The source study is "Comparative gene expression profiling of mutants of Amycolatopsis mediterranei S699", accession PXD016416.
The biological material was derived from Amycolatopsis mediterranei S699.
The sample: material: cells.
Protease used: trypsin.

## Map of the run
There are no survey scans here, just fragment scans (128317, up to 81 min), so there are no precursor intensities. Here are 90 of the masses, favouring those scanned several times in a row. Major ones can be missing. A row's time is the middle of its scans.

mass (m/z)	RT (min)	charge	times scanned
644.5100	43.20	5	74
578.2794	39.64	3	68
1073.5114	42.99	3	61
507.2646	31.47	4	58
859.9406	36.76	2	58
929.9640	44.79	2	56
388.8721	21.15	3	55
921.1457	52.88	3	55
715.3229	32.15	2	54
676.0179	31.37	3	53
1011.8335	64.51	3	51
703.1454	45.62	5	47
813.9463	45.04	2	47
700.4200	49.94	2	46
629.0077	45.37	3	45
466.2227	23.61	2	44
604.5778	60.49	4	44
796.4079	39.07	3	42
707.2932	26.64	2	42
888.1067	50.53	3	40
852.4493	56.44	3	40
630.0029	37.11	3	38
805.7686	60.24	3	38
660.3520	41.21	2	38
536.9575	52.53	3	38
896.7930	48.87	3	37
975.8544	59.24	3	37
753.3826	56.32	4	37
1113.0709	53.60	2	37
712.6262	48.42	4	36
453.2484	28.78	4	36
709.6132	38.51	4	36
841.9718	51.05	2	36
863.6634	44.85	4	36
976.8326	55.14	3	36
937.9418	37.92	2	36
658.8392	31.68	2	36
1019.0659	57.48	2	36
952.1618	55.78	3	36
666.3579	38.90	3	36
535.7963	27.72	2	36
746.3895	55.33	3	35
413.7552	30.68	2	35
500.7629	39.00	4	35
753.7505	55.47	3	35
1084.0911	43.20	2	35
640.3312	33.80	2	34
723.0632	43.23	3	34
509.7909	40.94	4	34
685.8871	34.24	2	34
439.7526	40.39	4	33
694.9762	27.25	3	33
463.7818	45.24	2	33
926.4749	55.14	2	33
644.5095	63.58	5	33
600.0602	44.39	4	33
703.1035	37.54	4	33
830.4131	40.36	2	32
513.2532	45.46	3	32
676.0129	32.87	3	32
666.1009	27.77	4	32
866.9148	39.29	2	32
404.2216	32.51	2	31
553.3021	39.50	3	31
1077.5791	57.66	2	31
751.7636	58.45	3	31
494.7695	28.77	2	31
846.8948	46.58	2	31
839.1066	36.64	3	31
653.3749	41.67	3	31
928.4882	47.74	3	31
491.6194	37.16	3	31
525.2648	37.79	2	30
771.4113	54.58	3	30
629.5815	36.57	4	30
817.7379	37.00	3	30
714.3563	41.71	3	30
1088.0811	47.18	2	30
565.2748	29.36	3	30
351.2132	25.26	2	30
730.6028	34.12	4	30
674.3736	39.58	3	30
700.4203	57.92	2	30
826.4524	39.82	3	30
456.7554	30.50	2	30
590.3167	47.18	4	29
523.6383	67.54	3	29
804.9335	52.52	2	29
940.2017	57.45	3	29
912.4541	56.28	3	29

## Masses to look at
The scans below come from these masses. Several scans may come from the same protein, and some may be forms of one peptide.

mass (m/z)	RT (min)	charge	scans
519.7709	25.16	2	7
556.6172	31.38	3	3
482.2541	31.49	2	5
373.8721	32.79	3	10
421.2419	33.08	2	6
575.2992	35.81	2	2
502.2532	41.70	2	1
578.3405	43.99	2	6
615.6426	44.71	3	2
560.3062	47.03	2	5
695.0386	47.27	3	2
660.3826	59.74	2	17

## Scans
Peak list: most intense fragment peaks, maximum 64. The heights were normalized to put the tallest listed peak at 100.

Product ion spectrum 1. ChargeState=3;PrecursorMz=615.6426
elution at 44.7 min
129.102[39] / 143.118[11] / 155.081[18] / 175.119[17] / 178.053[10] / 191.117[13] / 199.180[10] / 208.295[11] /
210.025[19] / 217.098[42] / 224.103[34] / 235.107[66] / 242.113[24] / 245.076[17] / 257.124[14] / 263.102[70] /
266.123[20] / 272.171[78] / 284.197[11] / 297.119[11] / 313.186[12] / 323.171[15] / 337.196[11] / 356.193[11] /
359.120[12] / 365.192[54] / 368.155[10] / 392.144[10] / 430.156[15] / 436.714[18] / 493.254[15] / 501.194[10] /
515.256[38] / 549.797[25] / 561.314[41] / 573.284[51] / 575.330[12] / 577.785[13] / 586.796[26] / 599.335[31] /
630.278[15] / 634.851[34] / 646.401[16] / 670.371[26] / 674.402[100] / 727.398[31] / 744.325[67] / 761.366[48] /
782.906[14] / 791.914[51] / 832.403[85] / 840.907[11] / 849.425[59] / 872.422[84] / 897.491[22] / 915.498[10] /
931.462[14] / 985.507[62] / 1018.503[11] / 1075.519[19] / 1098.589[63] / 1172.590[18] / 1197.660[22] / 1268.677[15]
Candidate: FDENAAVLIKNDNEPR - 99%
Matched peaks: y1 (175.119), a2 (235.107), int(DE) (245.076), int(NAA) (257.124), b2 (263.102), y2 (272.171), int(AVL) (284.197), int(NAAV) (356.193), int(DEN) (359.120), b3 (392.144), int(DENA) (430.156), y7++ (436.714), y8++ (493.254), y4 (515.256), y9++ (549.797), y10++ (599.335), y5 (630.278), y11++ (634.851), y12++ (670.371), y13++ (727.398), y6 (744.325), y14-H2O++ (782.906), y14++ (791.914), y15-NH3++ (840.907), y15++ (849.425), y7 (872.422), y8 (985.507), y9 (1098.589), y10 (1197.660)

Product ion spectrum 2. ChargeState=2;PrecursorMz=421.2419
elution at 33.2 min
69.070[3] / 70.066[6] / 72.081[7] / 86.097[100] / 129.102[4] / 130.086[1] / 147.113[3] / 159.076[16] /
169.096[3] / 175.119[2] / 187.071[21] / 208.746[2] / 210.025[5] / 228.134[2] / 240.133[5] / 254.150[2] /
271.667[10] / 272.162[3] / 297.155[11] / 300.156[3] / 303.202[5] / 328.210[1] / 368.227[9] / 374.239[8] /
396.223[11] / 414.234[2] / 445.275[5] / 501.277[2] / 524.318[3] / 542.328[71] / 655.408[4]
Candidate: DAIPAAGVK - 99%
Matched peaks: imm P (70.066), imm V (72.081), imm L/I (86.097), y1-H2O (129.102), y1-NH3 (130.086), y1 (147.113), a2 (159.076), int(PA) (169.096), b2 (187.071), int(AGV) (228.134), int(PAA) (240.133), y6++ (271.667), a3 (272.162), int(PAAG) (297.155), b3 (300.156), y3 (303.202), y7++ (328.210), y4 (374.239), int(PAAGV) (396.223), y5 (445.275), y6 (542.328), y7 (655.408)

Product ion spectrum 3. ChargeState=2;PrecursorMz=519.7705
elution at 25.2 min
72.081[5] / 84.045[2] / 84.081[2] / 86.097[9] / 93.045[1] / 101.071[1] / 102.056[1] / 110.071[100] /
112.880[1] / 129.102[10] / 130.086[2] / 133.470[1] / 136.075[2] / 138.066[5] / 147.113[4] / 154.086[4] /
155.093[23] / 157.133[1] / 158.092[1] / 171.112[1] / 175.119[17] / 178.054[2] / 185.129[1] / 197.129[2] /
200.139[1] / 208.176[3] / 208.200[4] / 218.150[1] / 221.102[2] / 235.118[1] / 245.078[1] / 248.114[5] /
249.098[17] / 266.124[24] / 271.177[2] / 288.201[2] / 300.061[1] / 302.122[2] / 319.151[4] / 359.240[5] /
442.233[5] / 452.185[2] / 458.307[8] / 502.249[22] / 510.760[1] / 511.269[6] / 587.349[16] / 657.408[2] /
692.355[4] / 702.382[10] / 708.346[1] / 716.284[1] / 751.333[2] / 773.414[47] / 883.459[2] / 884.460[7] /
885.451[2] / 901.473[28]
Candidate: HQADEVALR - 99%
Matched peaks: imm V (72.081), imm E-H2O (84.045), imm L/I (86.097), imm Q (101.071), imm E (102.056), imm H (110.071), int(AL-CO) (157.133), y1-NH3 (158.092), int(VA) (171.112), y1 (175.119), int(AL) (185.129), int(DE) (245.078), b2-H2O (248.114), b2-NH3 (249.098), b2 (266.124), y2-NH3 (271.177), y2 (288.201), b3-H2O (319.151), y3 (359.240), y8-H2O++ (442.233), b4 (452.185), y4 (458.307), precursor-H2O++ (510.760), y5 (587.349), y6 (702.382), b7 (751.333), y7 (773.414), y8-H2O (883.459), y8 (901.473)

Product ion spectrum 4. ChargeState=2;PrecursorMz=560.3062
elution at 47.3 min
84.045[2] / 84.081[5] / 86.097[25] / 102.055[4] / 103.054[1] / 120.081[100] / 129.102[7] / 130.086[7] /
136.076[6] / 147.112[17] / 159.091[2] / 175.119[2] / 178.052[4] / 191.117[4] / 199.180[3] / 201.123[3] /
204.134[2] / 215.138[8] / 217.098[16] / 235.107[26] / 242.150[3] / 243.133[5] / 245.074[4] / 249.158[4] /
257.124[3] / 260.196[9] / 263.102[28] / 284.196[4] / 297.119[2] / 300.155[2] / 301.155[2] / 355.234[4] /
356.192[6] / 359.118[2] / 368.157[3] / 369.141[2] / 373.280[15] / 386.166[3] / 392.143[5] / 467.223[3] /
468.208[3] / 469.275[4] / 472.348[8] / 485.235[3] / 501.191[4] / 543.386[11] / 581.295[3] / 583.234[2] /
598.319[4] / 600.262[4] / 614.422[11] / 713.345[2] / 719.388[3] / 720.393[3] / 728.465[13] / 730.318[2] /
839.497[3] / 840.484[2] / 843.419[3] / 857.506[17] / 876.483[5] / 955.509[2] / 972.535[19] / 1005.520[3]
Against scan 1, the neutral mass is about 725.31 Da lighter. The peaks in common include that scan's b2 and b3. Moved by the same mass: that scan's y7 to 147.112 (y1 here), y8 to 260.196 (y2 here), y9 to 373.280 (y3 here), y10 to 472.348 (y4 here).
Candidate: FDENAAVLIK - 99%
Matched peaks: imm E-H2O (84.045), imm K-NH3 (84.081), imm L/I (86.097), imm E (102.055), imm F (120.081), y1-H2O (129.102), y1-NH3 (130.086), y1 (147.112), a2 (235.107), int(AAV) (242.150), int(NAA) (257.124), y2 (260.196), b2 (263.102), int(AVL) (284.196), int(AAVL) (355.234), int(NAAV) (356.192), int(DEN) (359.118), y3 (373.280), int(ENAA) (386.166), b3 (392.143), y4 (472.348), y5 (543.386), y6 (614.422), y7 (728.465), y8-H2O (839.497), y8-NH3 (840.484), y8 (857.506), y9-NH3 (955.509), y9 (972.535)

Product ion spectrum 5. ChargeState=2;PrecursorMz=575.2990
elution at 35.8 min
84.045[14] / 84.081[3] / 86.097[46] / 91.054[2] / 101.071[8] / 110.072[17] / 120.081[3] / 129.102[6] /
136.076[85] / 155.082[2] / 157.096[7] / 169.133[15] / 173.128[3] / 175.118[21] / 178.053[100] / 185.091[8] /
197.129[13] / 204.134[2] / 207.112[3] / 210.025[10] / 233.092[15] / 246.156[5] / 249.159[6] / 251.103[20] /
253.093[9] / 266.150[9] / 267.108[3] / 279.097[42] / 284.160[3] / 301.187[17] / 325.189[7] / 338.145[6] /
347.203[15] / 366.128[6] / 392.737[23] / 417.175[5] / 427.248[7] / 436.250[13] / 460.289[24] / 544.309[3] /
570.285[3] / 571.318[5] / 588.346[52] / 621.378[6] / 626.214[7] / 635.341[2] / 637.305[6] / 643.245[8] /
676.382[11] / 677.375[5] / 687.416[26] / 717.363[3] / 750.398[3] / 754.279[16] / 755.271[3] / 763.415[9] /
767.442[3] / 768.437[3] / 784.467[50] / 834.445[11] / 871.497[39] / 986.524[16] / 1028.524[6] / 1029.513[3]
Candidate: YDSPVQLTAR - 99%
Matched peaks: imm Q-NH3 (84.045), imm L/I (86.097), imm Q (101.071), imm Y (136.076), int(SP-CO) (157.096), int(PV-CO) (169.133), y1 (175.118), int(SP) (185.091), int(PV) (197.129), y2 (246.156), a2 (251.103), int(SPV-H2O) (266.150), b2 (279.097), int(SPV) (284.160), int(PVQ) (325.189), y3 (347.203), b3 (366.128), y7++ (392.737), y8-H2O++ (427.248), y8++ (436.250), y4 (460.289), y5-NH3 (571.318), y5 (588.346), y6 (687.416), y7-NH3 (767.442), y7 (784.467), y8 (871.497), y9 (986.524)
Probably mixed in: DHSGGGDQIYIQGHASPGIYAR (4+), giving b2 (253.093), b7 (626.214), y6 (676.382), b8 (754.279), y8 (834.445), y10 (1028.524)

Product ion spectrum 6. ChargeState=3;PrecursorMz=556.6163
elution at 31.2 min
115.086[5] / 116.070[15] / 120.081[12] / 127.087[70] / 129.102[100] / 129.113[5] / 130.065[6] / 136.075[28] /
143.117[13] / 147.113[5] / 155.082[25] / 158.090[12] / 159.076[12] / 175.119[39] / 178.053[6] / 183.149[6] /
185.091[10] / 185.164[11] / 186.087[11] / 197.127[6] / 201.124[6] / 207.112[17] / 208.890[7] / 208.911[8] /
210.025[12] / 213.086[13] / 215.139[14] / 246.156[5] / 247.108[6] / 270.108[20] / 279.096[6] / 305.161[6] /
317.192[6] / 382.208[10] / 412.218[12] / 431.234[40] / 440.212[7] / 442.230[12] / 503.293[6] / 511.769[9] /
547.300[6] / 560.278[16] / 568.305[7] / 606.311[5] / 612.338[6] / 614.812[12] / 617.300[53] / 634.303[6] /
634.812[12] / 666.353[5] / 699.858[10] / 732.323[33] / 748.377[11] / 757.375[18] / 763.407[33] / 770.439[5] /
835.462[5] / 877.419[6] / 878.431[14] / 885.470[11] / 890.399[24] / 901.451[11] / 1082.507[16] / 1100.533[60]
Candidate: GPDGLKPLGTDGENAAR - 99%
Matched peaks: a2 (127.087), imm R (129.113), b2 (155.082), y1-NH3 (158.090), int(GT) (159.076), y1 (175.119), int(PD-CO) (185.091), int(NA) (186.087), int(PD) (213.086), y2 (246.156), b3 (270.108), y3 (317.192), a5 (412.218), y4 (431.234), b5 (440.212), y5 (560.278), b6 (568.305), y12-NH3++ (606.311), y12++ (614.812), y6 (617.300), y14++ (699.858), y7 (732.323), y15-H2O++ (748.377), y15++ (757.375), b9 (835.462), y9 (890.399), y11-H2O (1082.507), y11 (1100.533)

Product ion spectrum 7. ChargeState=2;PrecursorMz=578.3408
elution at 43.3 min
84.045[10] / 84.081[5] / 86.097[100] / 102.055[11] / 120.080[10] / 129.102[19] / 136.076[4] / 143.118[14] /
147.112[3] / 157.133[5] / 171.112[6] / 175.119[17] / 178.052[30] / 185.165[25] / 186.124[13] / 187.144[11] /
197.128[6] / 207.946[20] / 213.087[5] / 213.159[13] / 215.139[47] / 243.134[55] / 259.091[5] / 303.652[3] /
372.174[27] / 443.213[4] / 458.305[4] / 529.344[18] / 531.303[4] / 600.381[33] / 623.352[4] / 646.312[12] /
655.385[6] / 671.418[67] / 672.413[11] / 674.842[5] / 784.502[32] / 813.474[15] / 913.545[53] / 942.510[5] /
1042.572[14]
Candidate: IEEIAAALVAR - 99%
Matched peaks: imm E-H2O (84.045), imm L/I (86.097), imm E (102.055), int(VA-CO) (143.118), int(VA) (171.112), y1 (175.119), int(LV-CO) (185.165), int(LV) (213.159), a2 (215.139), b2 (243.134), int(EE) (259.091), b3 (372.174), int(EEIA) (443.213), y4 (458.305), y5 (529.344), y6 (600.381), y7 (671.418), y8 (784.502), y9 (913.545)

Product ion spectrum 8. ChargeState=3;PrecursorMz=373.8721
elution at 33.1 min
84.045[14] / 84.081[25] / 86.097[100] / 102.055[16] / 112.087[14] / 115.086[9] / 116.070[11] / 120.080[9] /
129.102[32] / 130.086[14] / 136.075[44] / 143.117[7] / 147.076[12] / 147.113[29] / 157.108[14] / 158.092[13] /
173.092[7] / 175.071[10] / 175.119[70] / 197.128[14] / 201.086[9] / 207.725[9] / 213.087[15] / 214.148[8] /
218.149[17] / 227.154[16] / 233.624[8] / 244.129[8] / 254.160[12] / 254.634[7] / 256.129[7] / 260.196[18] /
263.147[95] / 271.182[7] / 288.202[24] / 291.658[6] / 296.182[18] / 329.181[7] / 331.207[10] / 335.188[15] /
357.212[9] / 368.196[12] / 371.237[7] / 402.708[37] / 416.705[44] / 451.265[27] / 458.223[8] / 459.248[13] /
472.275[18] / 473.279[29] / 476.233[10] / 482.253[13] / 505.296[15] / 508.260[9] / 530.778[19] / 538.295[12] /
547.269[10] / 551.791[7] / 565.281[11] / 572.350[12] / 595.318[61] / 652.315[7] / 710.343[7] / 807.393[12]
Candidate: RRPDGSYIR - 99%
Matched peaks: imm L/I (86.097), imm R-NH3 (112.087), imm Y (136.075), b2++ (157.108), y1-NH3 (158.092), y1 (175.119), int(PD) (213.087), int(RP) (254.160), b4-NH3++ (254.634), b4++ (263.147), y2 (288.202), b5++ (291.658), b2-NH3 (296.182), precursor-NH3+++ (368.196), b7++ (416.705), y3 (451.265), y8++ (482.253), b4-NH3 (508.260), y4 (538.295), b5-NH3 (565.281), y5 (595.318), b6-NH3 (652.315), y6 (710.343), y7 (807.393)

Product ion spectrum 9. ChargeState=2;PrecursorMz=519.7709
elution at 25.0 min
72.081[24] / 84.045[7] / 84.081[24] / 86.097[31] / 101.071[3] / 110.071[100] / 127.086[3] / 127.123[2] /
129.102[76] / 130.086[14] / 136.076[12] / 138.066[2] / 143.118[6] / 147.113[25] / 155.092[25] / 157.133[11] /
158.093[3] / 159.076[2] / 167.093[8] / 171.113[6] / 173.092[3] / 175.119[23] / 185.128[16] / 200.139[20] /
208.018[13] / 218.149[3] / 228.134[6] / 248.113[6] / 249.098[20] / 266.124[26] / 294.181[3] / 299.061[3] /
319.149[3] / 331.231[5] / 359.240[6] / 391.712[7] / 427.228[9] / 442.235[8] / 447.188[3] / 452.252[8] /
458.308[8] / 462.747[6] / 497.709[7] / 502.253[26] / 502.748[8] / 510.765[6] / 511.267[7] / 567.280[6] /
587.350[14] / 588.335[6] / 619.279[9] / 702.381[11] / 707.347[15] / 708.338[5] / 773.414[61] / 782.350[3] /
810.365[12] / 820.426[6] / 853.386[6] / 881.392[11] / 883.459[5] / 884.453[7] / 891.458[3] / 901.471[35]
The same precursor as scan 3 and at about the same time. Shared peaks include that scan's b2, y1, y3, y4, y5, y6, y7 and y8.
Candidate: HQADEVALR - 99%
Matched peaks: imm V (72.081), imm E-H2O (84.045), imm L/I (86.097), imm Q (101.071), imm H (110.071), int(VA-CO) (143.118), int(AL-CO) (157.133), y1-NH3 (158.093), int(VA) (171.113), y1 (175.119), int(AL) (185.128), b2-H2O (248.113), b2-NH3 (249.098), b2 (266.124), y5++ (294.181), b3-H2O (319.149), y3 (359.240), y8-H2O++ (442.235), y4 (458.308), precursor-H2O++ (510.765), precursor-H2O++ M+1 (511.267), y5 (587.350), y6 (702.381), y7 (773.414), y8-H2O (883.459), y8-NH3 (884.453), y8 (901.471)

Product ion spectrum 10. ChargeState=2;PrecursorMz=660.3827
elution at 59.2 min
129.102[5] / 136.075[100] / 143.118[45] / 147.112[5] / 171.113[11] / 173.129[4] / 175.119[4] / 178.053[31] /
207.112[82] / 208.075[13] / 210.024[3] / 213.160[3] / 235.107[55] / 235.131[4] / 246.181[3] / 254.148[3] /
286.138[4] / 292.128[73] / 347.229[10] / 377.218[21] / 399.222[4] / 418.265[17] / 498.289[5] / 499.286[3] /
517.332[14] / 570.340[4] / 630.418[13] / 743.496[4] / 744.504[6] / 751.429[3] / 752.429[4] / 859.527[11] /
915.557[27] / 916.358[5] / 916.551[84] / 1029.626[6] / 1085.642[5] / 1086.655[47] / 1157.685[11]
Candidate: YAGIGDIIVATVK - 99%
Matched peaks: y1-H2O (129.102), imm Y (136.075), int(GI-CO) (143.118), y1 (147.112), int(GI) (171.113), a2 (207.112), int(IV) (213.160), b2 (235.107), y2 (246.181), int(IGD) (286.138), b3 (292.128), y3 (347.229), int(IGDI) (399.222), y4 (418.265), y5 (517.332), y12-NH3++ (570.340), y6 (630.418), y7 (743.496), y9 (915.557), y11 (1085.642)

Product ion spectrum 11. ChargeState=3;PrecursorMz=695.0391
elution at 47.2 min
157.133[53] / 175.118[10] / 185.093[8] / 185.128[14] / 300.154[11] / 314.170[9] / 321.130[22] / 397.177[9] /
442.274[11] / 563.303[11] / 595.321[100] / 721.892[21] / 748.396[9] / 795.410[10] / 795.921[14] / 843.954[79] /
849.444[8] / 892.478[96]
Candidate: ALDPPFLQRPETFEPAVR - 90%
Matched peaks: a2 (157.133), y1 (175.118), b2 (185.128), b3 (300.154), y4 (442.274), y15+++ (595.321), y12++ (721.892), b13-NH3++ (748.396), y13++ (795.410), y14++ (843.954), y15++ (892.478)

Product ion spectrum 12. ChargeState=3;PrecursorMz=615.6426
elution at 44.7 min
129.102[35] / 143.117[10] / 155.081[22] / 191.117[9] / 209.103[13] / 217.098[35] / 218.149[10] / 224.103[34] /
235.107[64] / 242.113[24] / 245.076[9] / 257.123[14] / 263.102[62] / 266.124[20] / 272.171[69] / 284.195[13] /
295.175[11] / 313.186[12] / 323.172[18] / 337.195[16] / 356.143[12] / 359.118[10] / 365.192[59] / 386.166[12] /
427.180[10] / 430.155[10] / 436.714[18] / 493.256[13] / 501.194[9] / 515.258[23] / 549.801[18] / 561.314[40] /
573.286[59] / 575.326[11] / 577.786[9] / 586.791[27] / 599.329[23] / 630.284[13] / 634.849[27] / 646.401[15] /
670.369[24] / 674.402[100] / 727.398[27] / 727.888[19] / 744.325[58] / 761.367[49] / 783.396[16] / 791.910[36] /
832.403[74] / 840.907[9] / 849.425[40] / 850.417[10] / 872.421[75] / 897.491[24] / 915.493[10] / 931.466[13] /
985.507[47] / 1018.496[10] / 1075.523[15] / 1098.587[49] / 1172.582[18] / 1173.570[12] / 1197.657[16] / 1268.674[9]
The same precursor as scan 1 and at about the same time. The peaks in common include that scan's y9++, y10, y10++, y11++, y12++, y13++, y14++ and y15++.
Candidate: FDENAAVLIKNDNEPR - 99%
Matched peaks: a2 (235.107), int(DE) (245.076), int(NAA) (257.123), b2 (263.102), y2 (272.171), int(AVL) (284.195), int(DEN) (359.118), int(ENAA) (386.166), int(DENA) (430.155), y7++ (436.714), y8++ (493.256), y4 (515.258), y9++ (549.801), y10++ (599.329), y5 (630.284), y11++ (634.849), y12++ (670.369), y13++ (727.398), y6 (744.325), y14-NH3++ (783.396), y14++ (791.910), y15-NH3++ (840.907), y15++ (849.425), y7 (872.421), y8 (985.507), y9 (1098.587), y10 (1197.657)

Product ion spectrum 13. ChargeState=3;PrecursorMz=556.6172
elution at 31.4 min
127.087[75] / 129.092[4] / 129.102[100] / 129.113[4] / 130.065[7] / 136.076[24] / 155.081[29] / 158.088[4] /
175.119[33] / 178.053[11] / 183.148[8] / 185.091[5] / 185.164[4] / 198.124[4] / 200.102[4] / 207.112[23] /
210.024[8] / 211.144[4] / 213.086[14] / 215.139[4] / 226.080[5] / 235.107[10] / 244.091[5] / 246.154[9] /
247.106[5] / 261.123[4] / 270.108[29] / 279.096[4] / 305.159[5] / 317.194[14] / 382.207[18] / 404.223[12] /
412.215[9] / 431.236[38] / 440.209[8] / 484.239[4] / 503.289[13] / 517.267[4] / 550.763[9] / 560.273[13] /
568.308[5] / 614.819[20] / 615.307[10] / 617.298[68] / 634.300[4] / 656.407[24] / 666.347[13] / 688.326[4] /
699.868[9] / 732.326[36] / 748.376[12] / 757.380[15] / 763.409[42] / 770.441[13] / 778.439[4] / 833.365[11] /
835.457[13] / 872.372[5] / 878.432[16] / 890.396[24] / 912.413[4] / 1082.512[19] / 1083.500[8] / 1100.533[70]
Same precursor as scan 6 and at about the same time. Shared peaks include that scan's y5, y6, y7, y9, y11, y12++, y14++ and y15++.
Candidate: GPDGLKPLGTDGENAAR - 99%
Matched peaks: a2 (127.087), imm R (129.113), b2 (155.081), y1 (175.119), int(PL-CO) (183.148), int(PD-CO) (185.091), int(PL) (211.144), int(PD) (213.086), int(EN-H2O) (226.080), int(EN) (244.091), y2 (246.154), b3 (270.108), y3 (317.194), a5 (412.215), y4 (431.236), b5 (440.209), int(PLGTD) (484.239), b11-H2O++ (517.267), y11++ (550.763), y5 (560.273), b6 (568.308), y12++ (614.819), y6 (617.298), y14++ (699.868), y7 (732.326), y15-H2O++ (748.376), y15++ (757.380), b8 (778.439), y8 (833.365), b9 (835.457), y9-H2O (872.372), y9 (890.396), y11-H2O (1082.512), y11-NH3 (1083.500), y11 (1100.533)

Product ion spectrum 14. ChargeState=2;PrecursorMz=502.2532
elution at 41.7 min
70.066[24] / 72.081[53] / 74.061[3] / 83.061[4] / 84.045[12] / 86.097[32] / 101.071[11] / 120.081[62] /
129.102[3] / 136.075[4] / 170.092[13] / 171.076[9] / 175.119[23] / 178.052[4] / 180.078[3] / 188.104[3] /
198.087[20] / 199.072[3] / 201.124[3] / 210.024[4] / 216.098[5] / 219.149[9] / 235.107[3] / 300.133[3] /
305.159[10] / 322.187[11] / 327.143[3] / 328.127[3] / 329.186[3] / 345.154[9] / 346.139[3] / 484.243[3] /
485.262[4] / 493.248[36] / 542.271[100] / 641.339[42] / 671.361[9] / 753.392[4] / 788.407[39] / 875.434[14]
Candidate: QSFVGYFR - 99%
Matched peaks: imm V (72.081), imm Q-NH3 (84.045), a1 (101.071), imm F (120.081), imm Y (136.075), y1 (175.119), a2 (188.104), b2-H2O (198.087), b2-NH3 (199.072), b2 (216.098), int(SF) (235.107), y2-NH3 (305.159), y2 (322.187), b3-H2O (345.154), b3-NH3 (346.139), precursor-H2O++ (493.248), y4 (542.271), y5 (641.339), y6 (788.407), y7 (875.434)

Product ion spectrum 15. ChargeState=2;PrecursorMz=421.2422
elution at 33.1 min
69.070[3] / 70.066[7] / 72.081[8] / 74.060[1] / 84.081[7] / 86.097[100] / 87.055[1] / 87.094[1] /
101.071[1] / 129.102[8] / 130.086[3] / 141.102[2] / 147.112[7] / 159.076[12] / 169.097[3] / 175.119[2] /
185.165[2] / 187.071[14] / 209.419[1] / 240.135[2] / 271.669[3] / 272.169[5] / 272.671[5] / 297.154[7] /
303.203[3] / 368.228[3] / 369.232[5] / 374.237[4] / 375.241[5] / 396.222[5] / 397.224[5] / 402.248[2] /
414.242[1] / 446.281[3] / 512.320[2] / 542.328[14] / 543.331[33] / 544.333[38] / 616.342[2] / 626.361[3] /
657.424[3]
Same precursor as scan 2 and at about the same time. Shared peaks include that scan's b2, y1, y3, y4, y6 and y6++.
Candidate: DAIPAAGVK - 99%
Matched peaks: imm P (70.066), imm V (72.081), imm K-NH3 (84.081), imm L/I (86.097), y1-H2O (129.102), y1-NH3 (130.086), int(PA-CO) (141.102), y1 (147.112), a2 (159.076), int(PA) (169.097), b2 (187.071), int(PAA) (240.135), y6++ (271.669), int(PAAG) (297.154), y3 (303.203), y4 (374.237), int(PAAGV) (396.222), y6 (542.328)

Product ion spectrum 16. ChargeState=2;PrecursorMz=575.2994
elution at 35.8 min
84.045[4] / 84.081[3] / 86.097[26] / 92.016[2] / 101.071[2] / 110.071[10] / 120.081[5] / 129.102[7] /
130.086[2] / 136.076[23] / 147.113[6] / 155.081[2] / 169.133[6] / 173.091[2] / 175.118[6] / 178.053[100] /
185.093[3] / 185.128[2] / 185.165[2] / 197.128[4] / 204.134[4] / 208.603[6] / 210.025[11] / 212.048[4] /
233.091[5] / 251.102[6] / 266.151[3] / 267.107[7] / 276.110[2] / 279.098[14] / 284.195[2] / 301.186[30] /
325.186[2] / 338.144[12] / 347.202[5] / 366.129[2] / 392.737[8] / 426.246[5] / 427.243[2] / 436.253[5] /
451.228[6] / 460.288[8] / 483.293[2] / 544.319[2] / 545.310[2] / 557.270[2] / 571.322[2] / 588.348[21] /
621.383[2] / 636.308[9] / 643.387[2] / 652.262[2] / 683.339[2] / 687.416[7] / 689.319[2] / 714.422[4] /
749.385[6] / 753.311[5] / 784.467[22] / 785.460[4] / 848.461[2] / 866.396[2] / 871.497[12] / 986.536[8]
Same precursor as scan 5 and at about the same time. Shared peaks include that scan's y4, y5, y6, y7, y7++, y8, y8++ and y9.
Candidate: YDSPVQLTAR - 99%
Matched peaks: imm Q-NH3 (84.045), imm L/I (86.097), imm Q (101.071), imm Y (136.076), y1 (175.118), a2 (251.102), b2 (279.098), int(PVQ) (325.186), y3 (347.202), b3 (366.129), y7++ (392.737), y8-H2O++ (427.243), y8++ (436.253), y4 (460.288), y5-NH3 (571.322), y5 (588.348), y6 (687.416), y7 (784.467), y8 (871.497), y9 (986.536)

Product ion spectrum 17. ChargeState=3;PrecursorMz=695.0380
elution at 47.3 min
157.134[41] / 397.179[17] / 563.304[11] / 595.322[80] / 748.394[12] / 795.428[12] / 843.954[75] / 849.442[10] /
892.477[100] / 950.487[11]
The same precursor as scan 11 and at about the same time. Shared peaks include scan 11's y13++, y14++, y15++ and y15+++.
Candidate: ALDPPFLQRPETFEPAVR - 60%
Matched peaks: a2 (157.134), y15+++ (595.322), b13-NH3++ (748.394), y13++ (795.428), y14++ (843.954), y15++ (892.477)

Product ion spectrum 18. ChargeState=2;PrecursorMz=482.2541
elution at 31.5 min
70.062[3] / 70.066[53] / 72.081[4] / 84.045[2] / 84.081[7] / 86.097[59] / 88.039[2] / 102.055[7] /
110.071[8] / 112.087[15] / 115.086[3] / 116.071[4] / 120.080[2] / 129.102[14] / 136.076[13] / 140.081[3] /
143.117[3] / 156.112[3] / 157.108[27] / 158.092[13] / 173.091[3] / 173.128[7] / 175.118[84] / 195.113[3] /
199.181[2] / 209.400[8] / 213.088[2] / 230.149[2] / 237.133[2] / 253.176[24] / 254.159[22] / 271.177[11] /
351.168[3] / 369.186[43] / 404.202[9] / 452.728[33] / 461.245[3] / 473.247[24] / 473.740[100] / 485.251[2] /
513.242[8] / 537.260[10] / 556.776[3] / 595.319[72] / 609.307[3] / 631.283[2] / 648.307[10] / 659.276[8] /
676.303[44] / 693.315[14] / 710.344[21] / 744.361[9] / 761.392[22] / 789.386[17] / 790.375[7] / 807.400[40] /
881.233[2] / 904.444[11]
Compared with scan 8, this peptide measures about 156.10 Da lighter. The peaks in common include that scan's y1, y5, y6 and y7. Shifted by that mass, divided by the ion's charge: scan 8's y8++ to 404.202 (y7++ here).
Candidate: RPDGSYIR - 99%
Matched peaks: imm P (70.066), imm L/I (86.097), imm D (88.039), imm R-NH3 (112.087), imm Y (136.076), y1-H2O (157.108), y1-NH3 (158.092), y1 (175.118), int(PD) (213.088), b2-NH3 (237.133), b2 (254.159), y2-NH3 (271.177), b3 (369.186), y7++ (404.202), precursor-H2O++ (473.247), precursor-NH3++ (473.740), b5 (513.242), y5 (595.319), a6 (648.307), b6-NH3 (659.276), b6 (676.303), y6-NH3 (693.315), y6 (710.344), a7 (761.392), b7 (789.386), y7-NH3 (790.375), y7 (807.400)

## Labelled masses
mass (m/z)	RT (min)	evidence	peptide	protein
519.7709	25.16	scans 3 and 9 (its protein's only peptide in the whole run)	HQADEVALR	Oxidoreductase domain-containing protein (A0A9R0UE69) (rests on one peptide)
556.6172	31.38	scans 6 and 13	GPDGLKPLGTDGENAAR	Cytochrome P450 (A0A9R0P5P2)
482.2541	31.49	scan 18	RPDGSYIR	rplN
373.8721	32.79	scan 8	RRPDGSYIR	rplN
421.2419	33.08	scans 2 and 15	DAIPAAGVK	rplN
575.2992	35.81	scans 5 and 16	YDSPVQLTAR	Cytochrome P450 (A0A9R0P5P2)
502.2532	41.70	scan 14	QSFVGYFR	Cytochrome P450 (A0A9R0P5P2)
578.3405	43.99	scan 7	IEEIAAALVAR	Cytochrome P450 (A0A9R0P5P2)
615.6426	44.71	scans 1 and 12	FDENAAVLIKNDNEPR	rplN
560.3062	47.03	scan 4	FDENAAVLIK	rplN
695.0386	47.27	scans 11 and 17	ALDPPFLQRPETFEPAVR	Cytochrome P450 (A0A9R0P5P2)
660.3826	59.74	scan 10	YAGIGDIIVATVK	rplN

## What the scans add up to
- Scans 1, 2, 4, 8, 10, 12, 15 and 18: 6 peptides of Large ribosomal subunit protein uL14 (rplN, A0A9R0U635). These scans cover residues 32-53 and 70-94 of its 122 residues.
- Scans 5, 6, 7, 11, 13, 14 and 16: 5 peptides of Cytochrome P450 (RAM_41040, A0A9R0P5P2). These scans cover residues 119-129, 173-190, 193-200, 262-278 and 286-295 of its 403 residues. Scan 17 may belong here too.